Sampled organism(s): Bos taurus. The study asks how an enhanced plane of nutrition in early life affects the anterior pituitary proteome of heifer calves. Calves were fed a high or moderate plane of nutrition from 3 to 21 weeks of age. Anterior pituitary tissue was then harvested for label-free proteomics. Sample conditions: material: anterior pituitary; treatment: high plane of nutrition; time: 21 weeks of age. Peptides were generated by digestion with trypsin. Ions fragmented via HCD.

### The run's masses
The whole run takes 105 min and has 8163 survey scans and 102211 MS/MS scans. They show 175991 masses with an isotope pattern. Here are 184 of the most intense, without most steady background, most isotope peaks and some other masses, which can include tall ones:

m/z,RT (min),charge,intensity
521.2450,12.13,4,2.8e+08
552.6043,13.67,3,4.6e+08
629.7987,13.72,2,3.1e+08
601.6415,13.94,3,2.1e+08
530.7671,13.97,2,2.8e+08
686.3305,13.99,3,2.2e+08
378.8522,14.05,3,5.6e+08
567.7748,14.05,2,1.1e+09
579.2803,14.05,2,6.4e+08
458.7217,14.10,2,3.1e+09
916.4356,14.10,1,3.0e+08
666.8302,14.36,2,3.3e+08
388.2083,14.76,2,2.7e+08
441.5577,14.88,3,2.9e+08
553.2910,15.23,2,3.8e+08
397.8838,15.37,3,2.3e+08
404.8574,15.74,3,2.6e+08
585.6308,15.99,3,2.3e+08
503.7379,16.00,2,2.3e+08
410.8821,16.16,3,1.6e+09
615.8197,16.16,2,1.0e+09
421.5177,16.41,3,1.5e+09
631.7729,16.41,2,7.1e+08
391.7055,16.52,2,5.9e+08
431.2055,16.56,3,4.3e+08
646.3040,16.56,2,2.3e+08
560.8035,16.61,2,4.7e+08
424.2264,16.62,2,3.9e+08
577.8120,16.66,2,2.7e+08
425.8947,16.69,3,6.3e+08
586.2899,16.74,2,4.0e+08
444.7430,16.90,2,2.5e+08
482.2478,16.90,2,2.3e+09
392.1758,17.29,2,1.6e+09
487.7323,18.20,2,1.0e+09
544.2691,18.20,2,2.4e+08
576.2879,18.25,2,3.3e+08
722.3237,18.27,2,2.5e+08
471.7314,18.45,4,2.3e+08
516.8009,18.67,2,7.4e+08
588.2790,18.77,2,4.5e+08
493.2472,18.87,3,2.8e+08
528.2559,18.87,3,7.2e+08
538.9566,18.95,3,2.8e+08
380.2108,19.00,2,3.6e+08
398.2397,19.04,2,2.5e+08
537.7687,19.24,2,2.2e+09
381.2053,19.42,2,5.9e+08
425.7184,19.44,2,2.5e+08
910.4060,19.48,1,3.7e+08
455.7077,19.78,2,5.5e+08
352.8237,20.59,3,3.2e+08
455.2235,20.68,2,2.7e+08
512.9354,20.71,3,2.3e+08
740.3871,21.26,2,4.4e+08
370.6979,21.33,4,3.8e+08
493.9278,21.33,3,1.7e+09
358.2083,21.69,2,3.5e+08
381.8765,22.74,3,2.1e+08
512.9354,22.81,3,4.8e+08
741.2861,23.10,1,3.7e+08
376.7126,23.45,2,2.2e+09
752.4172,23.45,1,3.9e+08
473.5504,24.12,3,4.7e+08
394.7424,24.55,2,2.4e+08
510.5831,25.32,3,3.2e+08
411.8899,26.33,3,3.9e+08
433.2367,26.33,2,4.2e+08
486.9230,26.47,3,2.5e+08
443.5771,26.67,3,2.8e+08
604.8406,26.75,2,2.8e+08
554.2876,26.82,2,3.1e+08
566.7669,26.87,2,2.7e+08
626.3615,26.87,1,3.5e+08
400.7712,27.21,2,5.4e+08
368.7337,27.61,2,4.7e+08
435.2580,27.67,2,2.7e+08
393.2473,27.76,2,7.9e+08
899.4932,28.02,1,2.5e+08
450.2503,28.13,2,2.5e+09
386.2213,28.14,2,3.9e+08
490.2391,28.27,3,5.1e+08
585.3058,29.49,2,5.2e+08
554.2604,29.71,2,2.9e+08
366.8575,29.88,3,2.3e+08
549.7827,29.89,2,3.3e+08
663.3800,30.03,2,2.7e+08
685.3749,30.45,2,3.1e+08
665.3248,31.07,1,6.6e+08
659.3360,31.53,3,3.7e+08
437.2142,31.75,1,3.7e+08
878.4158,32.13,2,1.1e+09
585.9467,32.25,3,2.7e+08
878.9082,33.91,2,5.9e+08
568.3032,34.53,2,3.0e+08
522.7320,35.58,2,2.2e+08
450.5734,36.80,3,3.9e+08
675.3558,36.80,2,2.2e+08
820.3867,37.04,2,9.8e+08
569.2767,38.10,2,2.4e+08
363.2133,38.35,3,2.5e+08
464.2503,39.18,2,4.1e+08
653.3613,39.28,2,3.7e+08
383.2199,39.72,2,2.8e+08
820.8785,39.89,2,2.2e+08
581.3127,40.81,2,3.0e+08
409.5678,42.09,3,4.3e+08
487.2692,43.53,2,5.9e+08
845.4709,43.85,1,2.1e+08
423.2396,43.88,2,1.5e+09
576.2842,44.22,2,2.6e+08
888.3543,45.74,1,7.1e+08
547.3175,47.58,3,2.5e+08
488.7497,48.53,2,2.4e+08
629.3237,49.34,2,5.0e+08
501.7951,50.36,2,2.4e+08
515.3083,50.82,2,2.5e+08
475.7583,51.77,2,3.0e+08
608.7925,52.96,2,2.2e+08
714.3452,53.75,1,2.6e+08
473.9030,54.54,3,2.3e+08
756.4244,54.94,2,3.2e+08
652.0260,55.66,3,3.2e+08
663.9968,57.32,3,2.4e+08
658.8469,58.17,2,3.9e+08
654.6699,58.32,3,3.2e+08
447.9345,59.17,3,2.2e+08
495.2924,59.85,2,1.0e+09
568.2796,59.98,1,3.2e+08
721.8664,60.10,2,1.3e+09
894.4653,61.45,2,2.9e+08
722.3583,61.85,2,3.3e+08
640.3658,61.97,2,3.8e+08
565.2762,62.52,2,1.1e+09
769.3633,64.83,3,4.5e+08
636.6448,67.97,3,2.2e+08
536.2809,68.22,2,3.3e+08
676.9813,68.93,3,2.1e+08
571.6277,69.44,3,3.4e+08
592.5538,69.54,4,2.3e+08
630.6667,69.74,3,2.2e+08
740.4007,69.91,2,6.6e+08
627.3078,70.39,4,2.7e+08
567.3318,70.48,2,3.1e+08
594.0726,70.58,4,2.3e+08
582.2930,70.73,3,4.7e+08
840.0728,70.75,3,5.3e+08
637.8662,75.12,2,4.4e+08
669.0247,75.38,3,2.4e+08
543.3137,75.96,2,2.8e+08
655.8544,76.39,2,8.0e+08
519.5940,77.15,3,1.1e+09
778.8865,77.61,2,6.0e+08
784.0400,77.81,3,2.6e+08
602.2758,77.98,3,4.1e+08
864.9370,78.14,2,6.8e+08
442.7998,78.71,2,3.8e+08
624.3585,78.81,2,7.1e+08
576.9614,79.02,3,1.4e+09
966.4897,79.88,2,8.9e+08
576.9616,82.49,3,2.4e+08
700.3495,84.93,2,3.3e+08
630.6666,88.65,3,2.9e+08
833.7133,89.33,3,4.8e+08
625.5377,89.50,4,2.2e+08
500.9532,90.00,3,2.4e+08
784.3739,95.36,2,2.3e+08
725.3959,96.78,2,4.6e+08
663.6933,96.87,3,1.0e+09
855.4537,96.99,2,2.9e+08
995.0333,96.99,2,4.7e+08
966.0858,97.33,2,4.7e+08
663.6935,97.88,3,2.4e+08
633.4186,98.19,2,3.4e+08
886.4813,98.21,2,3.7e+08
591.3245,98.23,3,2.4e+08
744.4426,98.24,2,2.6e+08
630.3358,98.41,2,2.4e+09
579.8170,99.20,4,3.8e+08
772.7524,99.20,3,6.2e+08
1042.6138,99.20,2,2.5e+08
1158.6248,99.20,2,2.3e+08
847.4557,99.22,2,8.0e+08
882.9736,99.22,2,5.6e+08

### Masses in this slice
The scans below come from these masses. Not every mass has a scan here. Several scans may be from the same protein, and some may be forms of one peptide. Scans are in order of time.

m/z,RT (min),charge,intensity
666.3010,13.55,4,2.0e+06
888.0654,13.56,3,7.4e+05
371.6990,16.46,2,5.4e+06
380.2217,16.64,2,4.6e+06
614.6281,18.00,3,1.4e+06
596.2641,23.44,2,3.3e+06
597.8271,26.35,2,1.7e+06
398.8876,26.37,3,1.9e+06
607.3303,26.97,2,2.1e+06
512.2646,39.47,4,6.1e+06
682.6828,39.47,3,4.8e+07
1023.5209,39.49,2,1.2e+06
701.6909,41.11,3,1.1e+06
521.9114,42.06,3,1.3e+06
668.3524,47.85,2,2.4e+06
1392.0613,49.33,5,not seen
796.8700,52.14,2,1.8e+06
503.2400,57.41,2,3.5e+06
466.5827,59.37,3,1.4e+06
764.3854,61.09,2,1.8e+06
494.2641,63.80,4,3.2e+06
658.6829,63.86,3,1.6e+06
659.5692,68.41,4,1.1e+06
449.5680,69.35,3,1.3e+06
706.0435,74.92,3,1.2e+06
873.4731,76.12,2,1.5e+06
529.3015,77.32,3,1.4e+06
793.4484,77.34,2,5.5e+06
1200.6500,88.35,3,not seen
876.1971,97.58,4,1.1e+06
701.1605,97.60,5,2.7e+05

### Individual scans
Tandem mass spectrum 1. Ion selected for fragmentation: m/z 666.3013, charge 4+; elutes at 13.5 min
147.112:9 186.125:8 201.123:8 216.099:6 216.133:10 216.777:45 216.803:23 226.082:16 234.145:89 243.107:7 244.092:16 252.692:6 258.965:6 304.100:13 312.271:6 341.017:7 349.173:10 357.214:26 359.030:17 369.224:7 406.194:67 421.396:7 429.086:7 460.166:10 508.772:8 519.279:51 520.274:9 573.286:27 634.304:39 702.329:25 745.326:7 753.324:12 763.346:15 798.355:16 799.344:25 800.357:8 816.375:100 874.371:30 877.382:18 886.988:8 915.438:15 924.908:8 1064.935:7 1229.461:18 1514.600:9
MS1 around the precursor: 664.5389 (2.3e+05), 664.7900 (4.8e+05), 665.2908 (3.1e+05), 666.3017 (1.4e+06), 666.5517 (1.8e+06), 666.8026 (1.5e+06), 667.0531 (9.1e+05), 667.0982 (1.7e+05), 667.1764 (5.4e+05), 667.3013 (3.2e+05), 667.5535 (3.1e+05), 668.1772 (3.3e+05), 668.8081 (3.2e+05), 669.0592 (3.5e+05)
Fragment assignments:
b(7) 816.38
y(2) 234.15
y(4) 406.19
y(5) 519.28
y(6) 634.30
y(15)++ 874.37
b(5) 573.29
b(3) 357.21
b(6) 702.33
b(7)-NH3 799.34
y(8) 877.38
internal-EN-H2O 226.08
internal-EN 244.09
b(7)-H2O 798.36
y(7) 763.35
b(8) 915.44
y(13)++ 753.32
y(2)-H2O 216.13
y(3) 349.17
internal-SEEN 460.17
y(1) 147.11
y(7)-H2O 745.33
internal-NQ 243.11
internal-EN-CO 216.10
Best match: KVESEENVNQDRNQDNEDIGDSK - almost certain, 99%
From: Golgi phosphoprotein 3-like (GOLPH3L, A6H7F6)

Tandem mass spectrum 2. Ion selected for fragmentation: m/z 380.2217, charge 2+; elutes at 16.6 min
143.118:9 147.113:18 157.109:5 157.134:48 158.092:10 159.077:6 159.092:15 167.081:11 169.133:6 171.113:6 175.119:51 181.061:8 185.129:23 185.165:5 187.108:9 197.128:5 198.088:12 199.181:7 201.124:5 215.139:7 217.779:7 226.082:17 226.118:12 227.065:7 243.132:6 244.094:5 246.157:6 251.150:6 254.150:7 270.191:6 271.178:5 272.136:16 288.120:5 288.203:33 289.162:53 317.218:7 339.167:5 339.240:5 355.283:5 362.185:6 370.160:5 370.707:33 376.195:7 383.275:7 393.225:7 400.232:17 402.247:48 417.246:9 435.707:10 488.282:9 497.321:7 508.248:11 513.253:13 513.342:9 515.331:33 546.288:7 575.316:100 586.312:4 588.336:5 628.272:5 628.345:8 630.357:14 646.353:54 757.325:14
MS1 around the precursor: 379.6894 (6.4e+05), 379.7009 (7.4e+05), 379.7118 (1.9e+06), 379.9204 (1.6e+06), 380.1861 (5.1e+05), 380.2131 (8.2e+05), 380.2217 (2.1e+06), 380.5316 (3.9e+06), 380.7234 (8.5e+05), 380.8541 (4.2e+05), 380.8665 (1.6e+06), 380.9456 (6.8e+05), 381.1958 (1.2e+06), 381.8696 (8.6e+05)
Fragment assignments:
y(5) 575.32
y(6) 646.35
y(1) 175.12
a(2) 157.13
y(2) 288.20
b(2) 185.13
y(1)-NH3 158.09
y(4) 488.28
y(3) 417.25
y(6)-H2O 628.35
b(3)-H2O 254.15
y(2)-H2O 270.19
y(1)-H2O 157.11
internal-SAE 288.12
y(2)-NH3 271.18
Best match: LASAELR - highly likely, 95%
From: Basal cell adhesion molecule (BCAM, Q9MZ08)

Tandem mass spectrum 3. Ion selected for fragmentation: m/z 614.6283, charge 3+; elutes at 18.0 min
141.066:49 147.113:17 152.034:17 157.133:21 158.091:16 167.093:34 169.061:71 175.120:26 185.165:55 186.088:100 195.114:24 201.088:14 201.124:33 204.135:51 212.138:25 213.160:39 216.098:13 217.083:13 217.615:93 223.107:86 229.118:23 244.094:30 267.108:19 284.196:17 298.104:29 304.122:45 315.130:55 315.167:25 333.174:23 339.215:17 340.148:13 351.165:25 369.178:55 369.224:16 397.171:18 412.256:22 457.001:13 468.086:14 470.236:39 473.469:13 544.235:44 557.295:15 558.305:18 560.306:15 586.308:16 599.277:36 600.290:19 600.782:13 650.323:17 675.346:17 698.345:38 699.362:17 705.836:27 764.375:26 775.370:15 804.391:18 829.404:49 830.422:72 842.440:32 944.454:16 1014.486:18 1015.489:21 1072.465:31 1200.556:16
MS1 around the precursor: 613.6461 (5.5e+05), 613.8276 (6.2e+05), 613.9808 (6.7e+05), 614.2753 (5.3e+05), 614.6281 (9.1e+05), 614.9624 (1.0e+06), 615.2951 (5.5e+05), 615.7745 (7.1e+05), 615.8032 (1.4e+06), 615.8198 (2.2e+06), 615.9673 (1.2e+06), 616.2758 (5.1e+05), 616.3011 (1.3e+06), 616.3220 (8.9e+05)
Fragment assignments:
b(2) 186.09
b(2)-NH3 169.06
b(3) 315.13
y(2) 204.14
y(4) 470.24
y(6) 698.35
y(5) 599.28
y(3)++ 167.09
y(9) 1072.47
b(3)-NH3 298.10
y(12)-H2O++ 705.84
y(13)++ 764.38
y(3)-H2O 315.17
y(3) 333.17
b(4)-NH3 397.17
y(11)++ 650.32
y(1) 147.11
y(10) 1200.56
a(2) 158.09
y(10)++ 600.78
Best match: ANEVEVKNEMVEHEGK - almost certain, 99%
From: LRR binding FLII interacting protein 1 (LRRFIP1, A0A3Q1LNF7)

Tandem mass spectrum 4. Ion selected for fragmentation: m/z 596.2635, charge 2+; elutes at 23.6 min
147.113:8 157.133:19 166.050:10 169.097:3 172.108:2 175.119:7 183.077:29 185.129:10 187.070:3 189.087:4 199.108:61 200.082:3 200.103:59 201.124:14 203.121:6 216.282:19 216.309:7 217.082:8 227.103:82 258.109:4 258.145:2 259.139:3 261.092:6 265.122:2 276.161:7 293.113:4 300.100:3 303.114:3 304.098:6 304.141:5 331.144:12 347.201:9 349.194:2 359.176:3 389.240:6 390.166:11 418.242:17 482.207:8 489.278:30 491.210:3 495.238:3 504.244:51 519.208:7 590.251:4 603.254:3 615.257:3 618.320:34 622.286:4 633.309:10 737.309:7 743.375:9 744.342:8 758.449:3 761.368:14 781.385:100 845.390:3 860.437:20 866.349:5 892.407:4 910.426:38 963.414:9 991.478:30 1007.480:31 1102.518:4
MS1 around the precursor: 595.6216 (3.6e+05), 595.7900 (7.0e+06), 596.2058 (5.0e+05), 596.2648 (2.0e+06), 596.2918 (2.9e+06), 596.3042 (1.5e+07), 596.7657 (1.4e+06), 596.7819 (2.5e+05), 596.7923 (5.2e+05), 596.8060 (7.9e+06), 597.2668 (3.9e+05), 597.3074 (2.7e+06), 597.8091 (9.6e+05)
Fragment assignments:
a(2) 201.12
y(9) 963.41
y(9)++ 482.21
y(1) 147.11
y(7) 737.31
y(8) 866.35
y(6) 622.29
y(3) 349.19
Best match: DIPEDSADMAK - highly likely, 90%
From: Bifunctional purine biosynthesis protein ATIC (ATIC, Q0VCK0)
Probable second peptide in the scan: LAPEYEAAATR (2+, m/z 596.30): y(1) 175.12, b(2) 185.13, y(3) 347.20, y(4) 418.24, y(5) 489.28, y(6) 618.32, y(7) 781.39, y(8) 910.43, y(9) 1007.48

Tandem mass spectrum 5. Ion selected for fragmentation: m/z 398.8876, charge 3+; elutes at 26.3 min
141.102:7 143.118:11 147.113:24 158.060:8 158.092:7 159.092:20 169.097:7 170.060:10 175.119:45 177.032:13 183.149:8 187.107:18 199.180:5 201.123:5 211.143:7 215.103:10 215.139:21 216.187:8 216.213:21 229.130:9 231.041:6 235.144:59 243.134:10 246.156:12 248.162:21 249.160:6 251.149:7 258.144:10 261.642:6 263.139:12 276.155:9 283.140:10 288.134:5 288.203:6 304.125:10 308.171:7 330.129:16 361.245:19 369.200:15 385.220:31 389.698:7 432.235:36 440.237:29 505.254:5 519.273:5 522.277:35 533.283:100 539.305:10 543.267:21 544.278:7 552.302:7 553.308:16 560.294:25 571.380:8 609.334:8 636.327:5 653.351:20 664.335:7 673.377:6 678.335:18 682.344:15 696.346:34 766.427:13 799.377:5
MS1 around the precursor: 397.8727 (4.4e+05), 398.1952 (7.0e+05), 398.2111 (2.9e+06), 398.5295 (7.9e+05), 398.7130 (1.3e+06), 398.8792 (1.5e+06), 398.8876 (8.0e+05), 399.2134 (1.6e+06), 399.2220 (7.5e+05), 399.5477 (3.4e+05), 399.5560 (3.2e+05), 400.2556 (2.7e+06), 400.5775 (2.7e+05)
Fragment assignments:
y(1) 175.12
y(3) 432.24
b(4) 522.28
b(3) 385.22
y(4) 560.29
y(4)-NH3 543.27
W immonium 159.09
y(2) 246.16
y(2)-NH3 229.13
y(1)-NH3 158.09
b(4)++ 261.64
y(5) 673.38
b(4)-NH3 505.25
Best match: RLDHLQWAR - almost certain, 99%
From: Polypyrimidine tract-binding protein 3 (LOC534155, A0AAA9T1Y3)

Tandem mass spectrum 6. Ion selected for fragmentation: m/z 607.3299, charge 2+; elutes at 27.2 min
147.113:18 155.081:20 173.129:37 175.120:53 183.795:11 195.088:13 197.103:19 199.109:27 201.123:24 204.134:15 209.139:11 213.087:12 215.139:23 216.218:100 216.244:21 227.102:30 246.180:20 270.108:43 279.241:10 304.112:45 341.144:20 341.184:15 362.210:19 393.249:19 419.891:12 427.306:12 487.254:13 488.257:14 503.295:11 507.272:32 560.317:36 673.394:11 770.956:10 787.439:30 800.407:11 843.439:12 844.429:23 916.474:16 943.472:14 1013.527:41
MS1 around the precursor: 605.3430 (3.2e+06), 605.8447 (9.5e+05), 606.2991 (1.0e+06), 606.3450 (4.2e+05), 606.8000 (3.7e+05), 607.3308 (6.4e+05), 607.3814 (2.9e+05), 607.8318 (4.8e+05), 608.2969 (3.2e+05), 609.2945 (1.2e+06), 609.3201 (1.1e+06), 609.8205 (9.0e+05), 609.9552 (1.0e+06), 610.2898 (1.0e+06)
Fragment assignments:
y(1) 175.12
y(9) 1013.53
a(2) 173.13
y(5) 560.32
y(9)++ 507.27
y(7) 787.44
b(2) 201.12
internal-PEN 341.14
y(8) 916.47
y(4) 503.30
y(6) 673.39
Best match: VTPENLGQTVR - almost certain, 99%
From: LRR binding FLII interacting protein 1 (LRRFIP1, A0A3Q1LNF7)

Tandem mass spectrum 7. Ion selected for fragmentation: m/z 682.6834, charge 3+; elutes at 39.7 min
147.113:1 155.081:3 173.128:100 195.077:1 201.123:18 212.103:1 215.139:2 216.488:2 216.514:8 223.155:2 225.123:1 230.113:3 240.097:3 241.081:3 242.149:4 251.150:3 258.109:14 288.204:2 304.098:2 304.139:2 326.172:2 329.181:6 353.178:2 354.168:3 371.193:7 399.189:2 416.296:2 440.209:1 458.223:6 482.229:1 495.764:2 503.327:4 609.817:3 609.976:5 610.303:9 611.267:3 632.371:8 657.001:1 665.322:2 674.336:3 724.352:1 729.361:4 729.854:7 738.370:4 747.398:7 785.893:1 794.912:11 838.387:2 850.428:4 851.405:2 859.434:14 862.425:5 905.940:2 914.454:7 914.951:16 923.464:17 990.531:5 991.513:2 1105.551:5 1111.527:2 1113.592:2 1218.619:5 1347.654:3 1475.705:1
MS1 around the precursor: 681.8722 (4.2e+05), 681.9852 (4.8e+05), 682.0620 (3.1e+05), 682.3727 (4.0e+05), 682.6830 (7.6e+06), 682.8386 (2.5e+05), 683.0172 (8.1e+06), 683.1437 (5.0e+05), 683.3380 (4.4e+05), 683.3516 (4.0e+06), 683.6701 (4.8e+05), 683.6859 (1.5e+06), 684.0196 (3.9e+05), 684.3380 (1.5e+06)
Fragment assignments:
a(2) 173.13
b(2) 201.12
y(15)++ 923.46
y(15)-NH3++ 914.95
y(14)++ 859.43
internal-QE 258.11
y(13)++ 794.91
y(5) 632.37
internal-IQE 371.19
y(12)-NH3++ 729.85
y(6) 747.40
y(15)-H2O++ 914.45
b(4) 458.22
b(3) 329.18
y(8) 990.53
y(7) 862.43
y(9) 1105.55
y(10) 1218.62
y(12)++ 738.37
y(4) 503.33
internal-IQ 242.15
y(14)-H2O++ 850.43
y(12)-H2O++ 729.36
y(11) 1347.65
internal-QE-CO 230.11
y(11)++ 674.34
internal-QE-H2O 240.10
y(10)++ 609.82
y(3) 416.30
y(8)++ 495.76
y(1) 147.11
b(4)-H2O 440.21
Best match: SIQEIQELDKDDESLRK - almost certain, 99%
From: Rho GDP-dissociation inhibitor 1 (ARHGDIA, P19803)

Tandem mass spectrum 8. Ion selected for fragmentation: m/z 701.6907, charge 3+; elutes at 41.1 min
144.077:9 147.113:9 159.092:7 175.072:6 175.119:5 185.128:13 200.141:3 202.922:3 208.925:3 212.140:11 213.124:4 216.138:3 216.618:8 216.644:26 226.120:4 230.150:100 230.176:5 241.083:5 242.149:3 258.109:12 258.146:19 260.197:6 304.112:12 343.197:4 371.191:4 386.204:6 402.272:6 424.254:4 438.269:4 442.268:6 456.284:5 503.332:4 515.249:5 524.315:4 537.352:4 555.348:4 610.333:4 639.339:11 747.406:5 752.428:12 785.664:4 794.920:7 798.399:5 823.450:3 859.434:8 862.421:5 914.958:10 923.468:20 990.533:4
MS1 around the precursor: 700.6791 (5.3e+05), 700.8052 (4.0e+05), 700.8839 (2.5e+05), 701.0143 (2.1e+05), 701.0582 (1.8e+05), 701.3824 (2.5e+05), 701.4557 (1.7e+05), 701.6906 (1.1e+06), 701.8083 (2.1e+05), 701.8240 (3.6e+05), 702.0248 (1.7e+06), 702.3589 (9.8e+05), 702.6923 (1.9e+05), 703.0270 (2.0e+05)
Against scan 7, the neutral mass is about 57.02 Da heavier. The peaks in common include that scan's y(1), y(4), y(6), y(7), y(8), y(13)++, y(14)++ and y(15)++. Shifted by that mass: that scan's b(2) to 258.15, b(3) to 386.20, b(4) to 515.25.
Fragment assignments:
a(2) 230.15
y(15)++ 923.47
b(2) 258.15
internal-QE 258.11
y(15)-NH3++ 914.96
y(1) 147.11
y(14)++ 859.43
y(13)++ 794.92
b(3) 386.20
y(7) 862.42
b(4) 515.25
y(6) 747.41
y(4) 503.33
y(8) 990.53
y(3)-NH3++ 200.14
internal-IQ 242.15
Best match: [Carbamidomethyl]-SIQEIQELDKDDESLRK - more likely than not, 70%
From: Rho GDP-dissociation inhibitor 1 (ARHGDIA, P19803), if the peptide is right

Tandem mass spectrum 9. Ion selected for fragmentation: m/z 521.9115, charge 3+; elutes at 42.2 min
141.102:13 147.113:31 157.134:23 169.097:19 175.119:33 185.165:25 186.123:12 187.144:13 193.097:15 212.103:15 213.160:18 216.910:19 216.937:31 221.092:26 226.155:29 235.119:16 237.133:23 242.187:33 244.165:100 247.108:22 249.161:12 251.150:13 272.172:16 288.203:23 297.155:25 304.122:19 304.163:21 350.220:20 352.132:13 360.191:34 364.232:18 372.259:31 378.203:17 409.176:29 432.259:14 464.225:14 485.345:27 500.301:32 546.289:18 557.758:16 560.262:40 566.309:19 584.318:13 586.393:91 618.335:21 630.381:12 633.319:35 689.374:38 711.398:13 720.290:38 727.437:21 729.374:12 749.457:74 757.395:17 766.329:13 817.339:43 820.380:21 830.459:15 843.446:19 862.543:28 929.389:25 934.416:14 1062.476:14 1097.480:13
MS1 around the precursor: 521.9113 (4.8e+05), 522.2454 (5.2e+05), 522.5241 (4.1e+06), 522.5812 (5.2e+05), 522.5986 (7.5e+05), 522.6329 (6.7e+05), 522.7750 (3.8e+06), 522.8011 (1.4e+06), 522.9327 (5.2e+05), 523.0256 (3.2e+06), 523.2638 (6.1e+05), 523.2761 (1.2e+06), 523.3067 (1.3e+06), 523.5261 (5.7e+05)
Fragment assignments:
y(6) 817.34
y(4) 560.26
y(5) 720.29
y(1) 175.12
y(6)++ 409.18
b(2) 237.13
b(3) 350.22
b(5)-H2O 566.31
y(2) 272.17
y(5)-NH3++ 352.13
b(5) 584.32
b(6)-H2O 729.37
Best match: VHLFSYPC[Carbamidomethyl]C[Carbamidomethyl]QPR - almost certain, 99%
From: EMAP like 2 (EML2, A0A3Q1LJU5)
Probable second peptide in the scan: YGMNPHQTPAQLYTLKPK (4+, m/z 522.52): y(1) 147.11, b(2) 221.09, y(2) 244.17, y(3) 372.26, y(4) 485.35, y(5) 586.39, y(6) 749.46, y(7) 862.54, b(8) 929.39, b(10) 1097.48

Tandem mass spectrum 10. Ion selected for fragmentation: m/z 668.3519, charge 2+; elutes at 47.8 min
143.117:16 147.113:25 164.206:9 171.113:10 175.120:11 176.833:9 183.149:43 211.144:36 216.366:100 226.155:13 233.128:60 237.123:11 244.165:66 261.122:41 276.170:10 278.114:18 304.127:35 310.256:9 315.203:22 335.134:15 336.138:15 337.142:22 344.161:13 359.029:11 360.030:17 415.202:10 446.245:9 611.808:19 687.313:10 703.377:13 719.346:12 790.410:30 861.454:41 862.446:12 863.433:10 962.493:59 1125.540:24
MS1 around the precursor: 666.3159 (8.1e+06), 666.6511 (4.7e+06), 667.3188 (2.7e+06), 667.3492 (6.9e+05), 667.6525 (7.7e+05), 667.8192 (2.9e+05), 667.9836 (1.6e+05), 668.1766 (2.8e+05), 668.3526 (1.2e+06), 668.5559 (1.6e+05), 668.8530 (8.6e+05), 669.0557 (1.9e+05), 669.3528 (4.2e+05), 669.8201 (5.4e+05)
Fragment assignments:
y(2) 244.17
internal-PY-CO 233.13
y(10) 962.49
a(2) 183.15
y(9) 861.45
internal-PY 261.12
b(2) 211.14
y(8) 790.41
y(1) 147.11
y(11) 1125.54
y(3) 315.20
y(12)++ 611.81
internal-GL-CO 143.12
y(7) 703.38
y(2)-H2O 226.16
internal-GL 171.11
y(4) 446.25
Best match: LPYTASSGLMAPK - almost certain, 99%
From: V-type proton ATPase subunit S1 (ATP6AP1, P40682)

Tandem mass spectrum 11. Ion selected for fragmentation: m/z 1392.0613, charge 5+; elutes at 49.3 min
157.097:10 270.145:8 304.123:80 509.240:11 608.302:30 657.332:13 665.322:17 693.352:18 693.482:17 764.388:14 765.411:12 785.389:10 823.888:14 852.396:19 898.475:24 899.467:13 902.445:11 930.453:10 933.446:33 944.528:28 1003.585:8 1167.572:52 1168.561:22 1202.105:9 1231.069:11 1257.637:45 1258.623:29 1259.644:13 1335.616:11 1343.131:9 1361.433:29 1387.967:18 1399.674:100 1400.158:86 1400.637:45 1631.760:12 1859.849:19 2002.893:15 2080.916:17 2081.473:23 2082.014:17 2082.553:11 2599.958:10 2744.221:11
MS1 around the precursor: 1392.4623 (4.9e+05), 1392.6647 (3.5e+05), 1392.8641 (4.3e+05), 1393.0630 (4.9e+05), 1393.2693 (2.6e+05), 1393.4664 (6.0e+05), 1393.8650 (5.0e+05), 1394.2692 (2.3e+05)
Fragment assignments: none made
Best match: unidentified

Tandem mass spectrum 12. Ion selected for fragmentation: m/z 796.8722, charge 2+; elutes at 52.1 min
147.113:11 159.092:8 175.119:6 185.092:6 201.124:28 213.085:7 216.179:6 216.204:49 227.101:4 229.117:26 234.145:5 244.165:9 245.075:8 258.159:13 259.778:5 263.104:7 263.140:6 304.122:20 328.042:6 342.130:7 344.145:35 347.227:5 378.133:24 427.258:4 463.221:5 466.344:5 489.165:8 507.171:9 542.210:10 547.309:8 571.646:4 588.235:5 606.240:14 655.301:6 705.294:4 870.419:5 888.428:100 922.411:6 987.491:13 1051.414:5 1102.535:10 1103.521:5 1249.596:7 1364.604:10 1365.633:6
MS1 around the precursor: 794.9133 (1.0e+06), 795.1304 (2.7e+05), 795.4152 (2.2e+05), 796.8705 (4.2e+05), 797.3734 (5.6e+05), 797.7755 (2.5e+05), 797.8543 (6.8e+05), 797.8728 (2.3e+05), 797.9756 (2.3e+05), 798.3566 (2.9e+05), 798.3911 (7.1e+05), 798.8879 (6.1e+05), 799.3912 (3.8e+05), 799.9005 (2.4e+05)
Fragment assignments:
y(8) 888.43
b(3) 344.15
a(2) 201.12
b(2) 229.12
b(5) 606.24
y(9) 987.49
y(1) 147.11
y(12) 1364.60
y(10) 1102.54
internal-PEDAE 542.21
internal-EDFD 507.17
y(5) 547.31
internal-ED 245.08
internal-PED 342.13
y(11) 1249.60
internal-DF 263.10
y(3) 347.23
y(8)-H2O 870.42
b(5)-H2O 588.24
y(2) 234.15
internal-PE 227.10
Best match: VEDFDVPEDAELSK - almost certain, 99%
From: Basal cell adhesion molecule (BCAM, Q9MZ08)

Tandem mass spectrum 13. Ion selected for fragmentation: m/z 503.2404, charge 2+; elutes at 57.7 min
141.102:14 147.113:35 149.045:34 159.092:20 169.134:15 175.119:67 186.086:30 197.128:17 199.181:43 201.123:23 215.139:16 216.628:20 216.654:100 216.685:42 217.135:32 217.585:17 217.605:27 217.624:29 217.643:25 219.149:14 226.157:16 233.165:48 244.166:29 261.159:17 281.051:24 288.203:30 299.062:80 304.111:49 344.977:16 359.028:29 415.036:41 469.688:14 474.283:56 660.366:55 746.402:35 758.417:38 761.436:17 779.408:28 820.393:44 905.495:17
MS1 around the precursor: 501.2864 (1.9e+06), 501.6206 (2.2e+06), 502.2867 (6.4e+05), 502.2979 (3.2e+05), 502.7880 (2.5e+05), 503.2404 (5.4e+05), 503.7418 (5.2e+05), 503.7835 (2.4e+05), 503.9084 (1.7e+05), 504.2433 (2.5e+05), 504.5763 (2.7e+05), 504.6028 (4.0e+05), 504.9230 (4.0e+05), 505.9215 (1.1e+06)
Fragment assignments:
y(1) 175.12
y(3) 474.28
y(4) 660.37
y(5) 820.39
b(2) 186.09
y(2) 288.20
W immonium 159.09
Best match: ANC[Carbamidomethyl]WWLR - almost certain, 99%
From: Bifunctional purine biosynthesis protein ATIC (ATIC, Q0VCK0)

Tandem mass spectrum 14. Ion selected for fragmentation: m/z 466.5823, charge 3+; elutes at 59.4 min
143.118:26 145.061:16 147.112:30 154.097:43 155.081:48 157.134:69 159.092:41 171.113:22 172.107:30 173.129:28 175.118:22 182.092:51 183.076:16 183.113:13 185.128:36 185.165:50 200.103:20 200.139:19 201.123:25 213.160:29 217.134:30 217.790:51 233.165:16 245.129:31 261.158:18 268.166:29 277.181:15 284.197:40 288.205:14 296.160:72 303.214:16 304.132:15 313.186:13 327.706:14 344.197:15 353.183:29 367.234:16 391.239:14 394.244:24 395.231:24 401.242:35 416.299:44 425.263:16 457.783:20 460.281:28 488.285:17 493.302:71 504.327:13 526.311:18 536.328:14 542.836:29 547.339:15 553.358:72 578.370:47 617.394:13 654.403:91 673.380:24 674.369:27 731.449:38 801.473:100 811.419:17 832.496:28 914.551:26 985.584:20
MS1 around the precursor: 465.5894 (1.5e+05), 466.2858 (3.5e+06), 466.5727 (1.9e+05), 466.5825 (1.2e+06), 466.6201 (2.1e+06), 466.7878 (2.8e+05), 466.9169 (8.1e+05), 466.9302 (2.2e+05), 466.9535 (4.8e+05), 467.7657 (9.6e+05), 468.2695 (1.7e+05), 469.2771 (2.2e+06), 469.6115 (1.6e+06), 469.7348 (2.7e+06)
Fragment assignments:
W immonium 159.09
y(1) 147.11
y(5) 674.37
y(2) 261.16
y(6) 811.42
y(4) 488.29
b(2) 145.06
Best match: SGPFVVHWLNNK - highly likely, 90%
From: Dmx like 1 (DMXL1, A0A3Q1NC20)

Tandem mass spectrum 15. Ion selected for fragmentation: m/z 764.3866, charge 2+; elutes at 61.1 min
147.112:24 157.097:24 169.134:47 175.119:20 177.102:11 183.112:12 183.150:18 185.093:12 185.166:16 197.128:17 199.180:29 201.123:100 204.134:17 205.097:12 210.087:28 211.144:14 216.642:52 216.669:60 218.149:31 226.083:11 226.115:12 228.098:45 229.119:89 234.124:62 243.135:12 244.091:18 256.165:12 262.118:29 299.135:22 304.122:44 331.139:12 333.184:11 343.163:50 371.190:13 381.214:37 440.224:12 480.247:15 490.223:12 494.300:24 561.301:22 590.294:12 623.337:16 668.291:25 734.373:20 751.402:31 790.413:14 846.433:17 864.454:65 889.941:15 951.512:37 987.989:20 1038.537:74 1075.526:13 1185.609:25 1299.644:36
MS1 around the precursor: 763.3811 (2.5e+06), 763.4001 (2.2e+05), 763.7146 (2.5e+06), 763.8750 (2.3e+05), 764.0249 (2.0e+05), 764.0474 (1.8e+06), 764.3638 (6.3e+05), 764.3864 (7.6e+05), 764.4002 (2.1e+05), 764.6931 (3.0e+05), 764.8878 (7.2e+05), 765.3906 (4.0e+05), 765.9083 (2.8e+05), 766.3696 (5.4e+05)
Fragment assignments:
a(2) 201.12
b(2) 229.12
y(9) 1038.54
b(3) 343.16
y(8) 951.51
y(3) 381.21
y(11) 1299.64
y(6) 751.40
y(2) 218.15
y(10) 1185.61
y(1) 147.11
y(4) 494.30
y(6)-NH3 734.37
y(5) 623.34
internal-IQE 371.19
b(4) 490.22
Best match: VENFSSIQELYAK - almost certain, 99%
From: PDZ domain-containing protein GIPC2 (GIPC2, Q1JQD4)

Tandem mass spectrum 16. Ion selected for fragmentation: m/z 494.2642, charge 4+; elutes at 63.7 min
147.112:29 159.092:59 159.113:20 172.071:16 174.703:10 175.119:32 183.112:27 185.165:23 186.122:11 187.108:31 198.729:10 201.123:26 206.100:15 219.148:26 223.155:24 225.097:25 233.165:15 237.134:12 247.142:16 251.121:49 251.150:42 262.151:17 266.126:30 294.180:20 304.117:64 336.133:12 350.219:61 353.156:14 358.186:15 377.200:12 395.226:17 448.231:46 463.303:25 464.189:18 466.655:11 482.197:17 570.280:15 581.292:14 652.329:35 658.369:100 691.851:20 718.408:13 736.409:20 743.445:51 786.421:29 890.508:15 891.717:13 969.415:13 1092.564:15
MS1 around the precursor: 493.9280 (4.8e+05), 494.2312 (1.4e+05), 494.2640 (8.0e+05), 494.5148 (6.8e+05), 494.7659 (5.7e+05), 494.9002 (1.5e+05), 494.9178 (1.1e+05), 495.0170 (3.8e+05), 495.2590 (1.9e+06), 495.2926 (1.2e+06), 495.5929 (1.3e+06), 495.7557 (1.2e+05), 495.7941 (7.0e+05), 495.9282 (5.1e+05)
Fragment assignments:
y(5) 658.37
b(3) 350.22
W immonium 159.09
y(3) 448.23
y(1) 175.12
y(6) 786.42
b(4) 463.30
a(2) 185.17
b(6) 736.41
internal-ESHQ 482.20
y(2) 262.15
y(9)++ 570.28
internal-SHQ 353.16
b(6)-H2O 718.41
Best match: LVHLWSVESHQPLWSR - almost certain, 98%
From: EMAP like 2 (EML2, A0A3Q1LJU5)

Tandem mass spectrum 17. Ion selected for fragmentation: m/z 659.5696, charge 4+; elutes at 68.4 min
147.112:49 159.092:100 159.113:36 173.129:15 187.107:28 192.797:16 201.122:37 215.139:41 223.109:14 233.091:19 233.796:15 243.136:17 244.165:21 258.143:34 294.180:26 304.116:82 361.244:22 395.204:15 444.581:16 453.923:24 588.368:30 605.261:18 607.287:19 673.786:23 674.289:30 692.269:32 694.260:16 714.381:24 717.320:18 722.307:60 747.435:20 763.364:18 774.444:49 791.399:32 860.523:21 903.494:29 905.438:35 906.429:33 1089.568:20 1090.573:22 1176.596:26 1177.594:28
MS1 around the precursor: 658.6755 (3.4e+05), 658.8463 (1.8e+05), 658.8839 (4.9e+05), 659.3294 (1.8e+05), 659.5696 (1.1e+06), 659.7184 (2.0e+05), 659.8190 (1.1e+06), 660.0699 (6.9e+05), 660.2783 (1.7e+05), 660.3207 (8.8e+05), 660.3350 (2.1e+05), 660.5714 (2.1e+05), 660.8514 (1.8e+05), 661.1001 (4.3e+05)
Fragment assignments:
W immonium 159.09
b(6) 722.31
y(6) 774.44
y(1) 147.11
b(11)++ iso1 674.29
y(5) 588.37
y(7) 903.49
y(9) iso1 1177.59
y(9) 1176.60
b(11)++ 673.79
y(3) 361.24
y(8) iso1 1090.57
y(8) 1089.57
b(5) 607.29
b(10)++ 605.26
Best match: SRFTDDDRTDHLSWEWNLTIK - almost certain, 99%
From: Rho GDP-dissociation inhibitor 1 (ARHGDIA, P19803)

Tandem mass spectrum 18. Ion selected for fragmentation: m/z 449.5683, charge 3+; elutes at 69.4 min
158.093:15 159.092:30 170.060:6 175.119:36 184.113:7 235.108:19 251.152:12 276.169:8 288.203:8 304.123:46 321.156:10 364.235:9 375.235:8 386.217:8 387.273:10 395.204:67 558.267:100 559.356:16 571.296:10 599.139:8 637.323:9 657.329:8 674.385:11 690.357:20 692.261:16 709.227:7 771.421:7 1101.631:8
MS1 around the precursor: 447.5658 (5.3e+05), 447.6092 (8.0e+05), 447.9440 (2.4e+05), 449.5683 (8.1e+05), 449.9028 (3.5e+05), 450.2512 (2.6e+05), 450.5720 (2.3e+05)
Fragment assignments:
y(4) 558.27
y(3) 395.20
y(1) 175.12
W immonium 159.09
b(5) 690.36
y(1)-NH3 158.09
y(2)-NH3 321.16
y(5) 657.33
b(6)-H2O++ 386.22
b(2) 276.17
b(6)-H2O 771.42
Best match: FKLDWVYGYR - almost certain, 99%
From: EMAP like 2 (EML2, A0A3Q1LJU5)

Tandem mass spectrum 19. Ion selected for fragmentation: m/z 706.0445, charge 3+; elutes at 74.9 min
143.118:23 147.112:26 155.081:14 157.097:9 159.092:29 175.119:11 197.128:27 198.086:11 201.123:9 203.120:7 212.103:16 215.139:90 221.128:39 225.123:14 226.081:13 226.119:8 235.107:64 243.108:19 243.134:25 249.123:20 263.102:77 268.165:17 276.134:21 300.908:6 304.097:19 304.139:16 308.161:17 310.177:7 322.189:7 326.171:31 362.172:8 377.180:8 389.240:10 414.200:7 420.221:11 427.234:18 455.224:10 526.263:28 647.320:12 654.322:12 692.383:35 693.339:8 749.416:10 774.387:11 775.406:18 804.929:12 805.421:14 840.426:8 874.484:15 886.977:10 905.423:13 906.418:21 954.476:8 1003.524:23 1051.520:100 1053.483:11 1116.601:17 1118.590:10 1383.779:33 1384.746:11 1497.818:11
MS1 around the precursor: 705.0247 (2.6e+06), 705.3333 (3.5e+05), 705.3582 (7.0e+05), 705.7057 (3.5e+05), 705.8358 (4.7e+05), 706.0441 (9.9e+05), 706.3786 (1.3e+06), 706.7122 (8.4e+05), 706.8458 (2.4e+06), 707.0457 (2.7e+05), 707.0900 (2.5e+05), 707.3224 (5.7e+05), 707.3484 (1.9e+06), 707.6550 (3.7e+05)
Fragment assignments:
a(2) 215.14
y(12)++ 692.38
y(12) 1383.78
b(3)-H2O 326.17
y(1) 147.11
b(2) 243.13
y(8) 1003.52
y(6) 775.41
internal-PGL 268.17
y(9) 1116.60
y(7) 874.48
b(2)-H2O 225.12
y(5) 647.32
y(14)-NH3++ 804.93
y(13) 1497.82
y(13)++ 749.42
y(3) 389.24
y(15)++ 886.98
internal-TFQ 377.18
Best match: ELTFQNPGLIEVKEELEK - almost certain, 99%
From: LRR binding FLII interacting protein 1 (LRRFIP1, A0A3Q1LNF7)
Probable second peptide in the scan: DFVPNSVSFSWK (2+, m/z 706.85): b(2) 263.10, b(3) 362.17, y(3) 420.22, y(5) 654.32, y(7) 840.43, y(9) 1051.52

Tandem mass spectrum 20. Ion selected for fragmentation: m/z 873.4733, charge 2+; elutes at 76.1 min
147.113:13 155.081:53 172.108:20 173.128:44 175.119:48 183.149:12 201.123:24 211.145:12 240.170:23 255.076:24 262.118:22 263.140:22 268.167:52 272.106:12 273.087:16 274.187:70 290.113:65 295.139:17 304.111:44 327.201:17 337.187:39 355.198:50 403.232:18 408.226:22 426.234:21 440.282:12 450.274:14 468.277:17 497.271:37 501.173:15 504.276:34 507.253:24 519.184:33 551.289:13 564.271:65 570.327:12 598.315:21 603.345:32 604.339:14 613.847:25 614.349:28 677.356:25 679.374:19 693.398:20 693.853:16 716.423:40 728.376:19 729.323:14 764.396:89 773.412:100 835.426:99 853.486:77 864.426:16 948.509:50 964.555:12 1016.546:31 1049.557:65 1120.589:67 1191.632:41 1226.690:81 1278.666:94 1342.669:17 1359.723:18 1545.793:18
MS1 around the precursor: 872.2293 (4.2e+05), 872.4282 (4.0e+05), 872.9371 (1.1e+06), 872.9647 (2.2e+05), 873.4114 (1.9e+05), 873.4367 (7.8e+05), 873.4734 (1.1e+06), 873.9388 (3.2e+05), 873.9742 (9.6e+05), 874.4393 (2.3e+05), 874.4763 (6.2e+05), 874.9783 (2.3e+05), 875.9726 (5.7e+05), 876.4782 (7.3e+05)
Fragment assignments:
y(17)++ 773.41
y(9) 835.43
y(14) 1278.67
y(8) 764.40
y(12) 1120.59
y(6) 564.27
y(11) 1049.56
internal-PG 155.08
internal-LPG 268.17
y(10) 948.51
b(4) 355.20
y(1) 175.12
a(2) 173.13
y(13) 1191.63
b(4)-H2O 337.19
internal-PGLSAA 497.27
y(7) 677.36
y(5) 507.25
b(2) 201.12
internal-PGLSA 426.23
b(8)-H2O 679.37
a(4) 327.20
b(5) 468.28
b(5)-H2O 450.27
b(11)-H2O 964.56
internal-LP 211.15
internal-LP-CO 183.15
Best match: SLPGLSAATLASLGGTSSR - almost certain, 99%
From: LRR binding FLII interacting protein 1 (LRRFIP1, A0A3Q1LNF7)

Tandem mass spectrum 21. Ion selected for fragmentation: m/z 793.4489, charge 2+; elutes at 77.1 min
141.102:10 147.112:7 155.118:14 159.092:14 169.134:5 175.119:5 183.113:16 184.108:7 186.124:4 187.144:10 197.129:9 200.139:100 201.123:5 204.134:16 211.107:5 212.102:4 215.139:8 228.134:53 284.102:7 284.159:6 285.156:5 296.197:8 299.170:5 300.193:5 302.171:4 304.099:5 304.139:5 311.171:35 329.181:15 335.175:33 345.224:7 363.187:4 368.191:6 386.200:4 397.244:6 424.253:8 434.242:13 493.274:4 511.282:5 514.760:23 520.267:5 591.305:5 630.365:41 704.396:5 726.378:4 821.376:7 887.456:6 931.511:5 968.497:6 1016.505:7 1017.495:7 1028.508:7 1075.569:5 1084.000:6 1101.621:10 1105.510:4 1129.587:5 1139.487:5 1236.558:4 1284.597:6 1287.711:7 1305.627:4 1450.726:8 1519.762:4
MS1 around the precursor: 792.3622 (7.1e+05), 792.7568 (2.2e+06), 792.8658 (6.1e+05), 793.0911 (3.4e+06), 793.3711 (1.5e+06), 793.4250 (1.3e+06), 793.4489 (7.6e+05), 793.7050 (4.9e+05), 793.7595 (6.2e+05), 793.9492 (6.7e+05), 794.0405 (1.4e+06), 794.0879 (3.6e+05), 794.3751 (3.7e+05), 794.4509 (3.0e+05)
Fragment assignments:
a(2) 200.14
b(2) 228.13
internal-IASG 329.18
y(12) 1101.62
y(1) 147.11
y(14) 1287.71
b(4)-H2O 368.19
y(2)-NH3 201.12
b(3) 299.17
y(7) 591.31
internal-GLN 285.16
y(10) 931.51
b(2)-NH3 211.11
y(8) 704.40
y(6) 520.27
y(3)-NH3 302.17
b(4) 386.20
Best match: NLASVGLNLIASGGTAK - almost certain, 99%
From: Bifunctional purine biosynthesis protein ATIC (ATIC, Q0VCK0)

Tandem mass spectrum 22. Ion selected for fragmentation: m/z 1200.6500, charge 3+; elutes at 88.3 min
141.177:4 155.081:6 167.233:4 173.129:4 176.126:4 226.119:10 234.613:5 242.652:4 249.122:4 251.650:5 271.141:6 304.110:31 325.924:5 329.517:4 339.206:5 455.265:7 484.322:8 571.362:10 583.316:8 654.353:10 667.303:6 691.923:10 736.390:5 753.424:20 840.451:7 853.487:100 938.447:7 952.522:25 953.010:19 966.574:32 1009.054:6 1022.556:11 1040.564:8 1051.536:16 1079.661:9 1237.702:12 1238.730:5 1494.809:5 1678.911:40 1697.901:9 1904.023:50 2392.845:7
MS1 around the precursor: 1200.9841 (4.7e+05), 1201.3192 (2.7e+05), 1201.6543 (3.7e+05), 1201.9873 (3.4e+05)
Fragment assignments:
y(8) 853.49
y(19) 1904.02
y(16) 1678.91
y(9) 966.57
y(19)++ 952.52
b(8) 753.42
y(12) 1237.70
b(11)-H2O 1022.56
b(7) 654.35
internal-PGA 226.12
y(5) 571.36
y(10) 1079.66
b(6) 583.32
y(4) 484.32
b(11) 1040.56
b(9) 840.45
b(5) 455.27
internal-PG 155.08
b(3) 271.14
y(20)++ 1009.05
b(8)-NH3 736.39
b(16)-H2O 1494.81
Best match: AQAALQAVSTVQSGSLALPGAPTNEGTILPGQSPVLR - highly likely, 90%
From: Polypyrimidine tract-binding protein 3 (LOC534155, A0AAA9T1Y3)

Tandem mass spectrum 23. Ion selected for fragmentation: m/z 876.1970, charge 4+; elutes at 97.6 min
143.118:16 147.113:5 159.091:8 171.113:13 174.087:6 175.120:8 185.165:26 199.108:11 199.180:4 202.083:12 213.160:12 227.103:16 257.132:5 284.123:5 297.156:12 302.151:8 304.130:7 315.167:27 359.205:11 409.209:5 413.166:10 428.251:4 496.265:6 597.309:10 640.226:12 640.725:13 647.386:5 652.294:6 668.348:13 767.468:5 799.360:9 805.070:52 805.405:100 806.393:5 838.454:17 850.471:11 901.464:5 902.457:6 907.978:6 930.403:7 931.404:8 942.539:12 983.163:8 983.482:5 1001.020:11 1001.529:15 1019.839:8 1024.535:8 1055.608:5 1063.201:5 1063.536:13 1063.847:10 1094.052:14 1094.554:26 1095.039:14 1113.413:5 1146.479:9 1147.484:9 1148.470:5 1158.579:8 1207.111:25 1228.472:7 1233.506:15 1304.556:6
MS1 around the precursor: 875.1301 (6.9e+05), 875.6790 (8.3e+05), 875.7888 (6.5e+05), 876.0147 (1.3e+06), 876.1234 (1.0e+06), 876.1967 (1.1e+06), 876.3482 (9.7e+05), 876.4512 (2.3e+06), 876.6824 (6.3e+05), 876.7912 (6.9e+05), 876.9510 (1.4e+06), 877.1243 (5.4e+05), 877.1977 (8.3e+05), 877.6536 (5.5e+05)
Fragment assignments:
b(3) 315.17
b(11) 1094.55
y(8) 838.45
y(29)+++ iso1 1063.54
y(6) 668.35
b(3)-H2O 297.16
b(2) 202.08
y(3) 359.21
y(5) 597.31
W immonium 159.09
y(9) 1024.54
y(1) 175.12
a(2) 174.09
y(4) 496.27
y(29)+++ 1063.20
b(4) 428.25
Best match: NSILQGSVHTGFSLLVQGHMEELWGLATHPSR - highly likely, 90%
From: EMAP like 2 (EML2, A0A3Q1LJU5)

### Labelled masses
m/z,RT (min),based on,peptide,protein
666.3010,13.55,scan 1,KVESEENVNQDRNQDNEDIGDSK,GOLPH3L
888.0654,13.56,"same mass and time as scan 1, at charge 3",KVESEENVNQDRNQDNEDIGDSK,GOLPH3L
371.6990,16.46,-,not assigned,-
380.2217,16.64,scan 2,LASAELR,BCAM
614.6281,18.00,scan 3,ANEVEVKNEMVEHEGK,LRRFIP1
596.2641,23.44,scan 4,DIPEDSADMAK,ATIC
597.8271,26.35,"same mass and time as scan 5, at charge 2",RLDHLQWAR,Polypyrimidine tract-binding protein 3 (A0AAA9T1Y3)
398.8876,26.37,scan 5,RLDHLQWAR,Polypyrimidine tract-binding protein 3 (A0AAA9T1Y3)
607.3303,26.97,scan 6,VTPENLGQTVR,LRRFIP1
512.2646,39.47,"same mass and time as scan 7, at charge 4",SIQEIQELDKDDESLRK,ARHGDIA
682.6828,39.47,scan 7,SIQEIQELDKDDESLRK,ARHGDIA
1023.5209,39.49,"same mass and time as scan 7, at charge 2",SIQEIQELDKDDESLRK,ARHGDIA
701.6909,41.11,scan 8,[Carbamidomethyl]-SIQEIQELDKDDESLRK (uncertain),"ARHGDIA, if the peptide is right"
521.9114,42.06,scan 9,VHLFSYPC[Carbamidomethyl]C[Carbamidomethyl]QPR,EML2
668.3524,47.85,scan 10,LPYTASSGLMAPK,ATP6AP1
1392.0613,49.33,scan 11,not assigned,-
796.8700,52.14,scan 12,VEDFDVPEDAELSK,BCAM
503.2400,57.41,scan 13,ANC[Carbamidomethyl]WWLR,ATIC
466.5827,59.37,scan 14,SGPFVVHWLNNK,DMXL1
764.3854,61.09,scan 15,VENFSSIQELYAK,GIPC2
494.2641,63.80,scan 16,LVHLWSVESHQPLWSR,EML2
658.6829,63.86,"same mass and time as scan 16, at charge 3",LVHLWSVESHQPLWSR,EML2
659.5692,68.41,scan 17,SRFTDDDRTDHLSWEWNLTIK,ARHGDIA
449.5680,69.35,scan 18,FKLDWVYGYR,EML2
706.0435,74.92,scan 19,ELTFQNPGLIEVKEELEK,LRRFIP1
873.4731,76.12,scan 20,SLPGLSAATLASLGGTSSR,LRRFIP1
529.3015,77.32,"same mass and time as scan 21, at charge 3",NLASVGLNLIASGGTAK,ATIC
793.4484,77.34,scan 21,NLASVGLNLIASGGTAK,ATIC
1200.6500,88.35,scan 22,AQAALQAVSTVQSGSLALPGAPTNEGTILPGQSPVLR,Polypyrimidine tract-binding protein 3 (A0AAA9T1Y3)
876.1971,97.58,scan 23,NSILQGSVHTGFSLLVQGHMEELWGLATHPSR,EML2
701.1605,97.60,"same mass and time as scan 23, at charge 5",NSILQGSVHTGFSLLVQGHMEELWGLATHPSR,EML2

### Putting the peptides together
- Scans 2 and 12: 2 peptides of Basal cell adhesion molecule (BCAM, Q9MZ08). These scans cover residues 78-84 and 339-352 of its 628 residues.
- Scans 3, 6, 19 and 20: 4 peptides of LRR binding FLII interacting protein 1 (LRRFIP1, A0A3Q1LNF7). These scans cover residues 278-296, 478-493, 829-846 and 978-988 of its 1034 residues.
- Scans 4, 13 and 21: 3 peptides of Bifunctional purine biosynthesis protein ATIC (ATIC, Q0VCK0). These scans cover residues 23-39, 80-90 and 462-468 of its 592 residues.
- Scans 5 and 22: 2 peptides of Polypyrimidine tract-binding protein 3 (LOC534155, A0AAA9T1Y3). These scans cover residues 99-107 and 446-482 of its 853 residues.
- Scans 7 and 17: 2 peptides of Rho GDP-dissociation inhibitor 1 (ARHGDIA, P19803). These scans cover residues 34-50 and 179-199 of its 204 residues. Scan 8 may belong here too.
- Scans 9, 16, 18 and 23: 4 peptides of EMAP like 2 (EML2, A0A3Q1LJU5). These scans cover residues 190-199, 493-524, 535-550 and 732-743 of its 784 residues.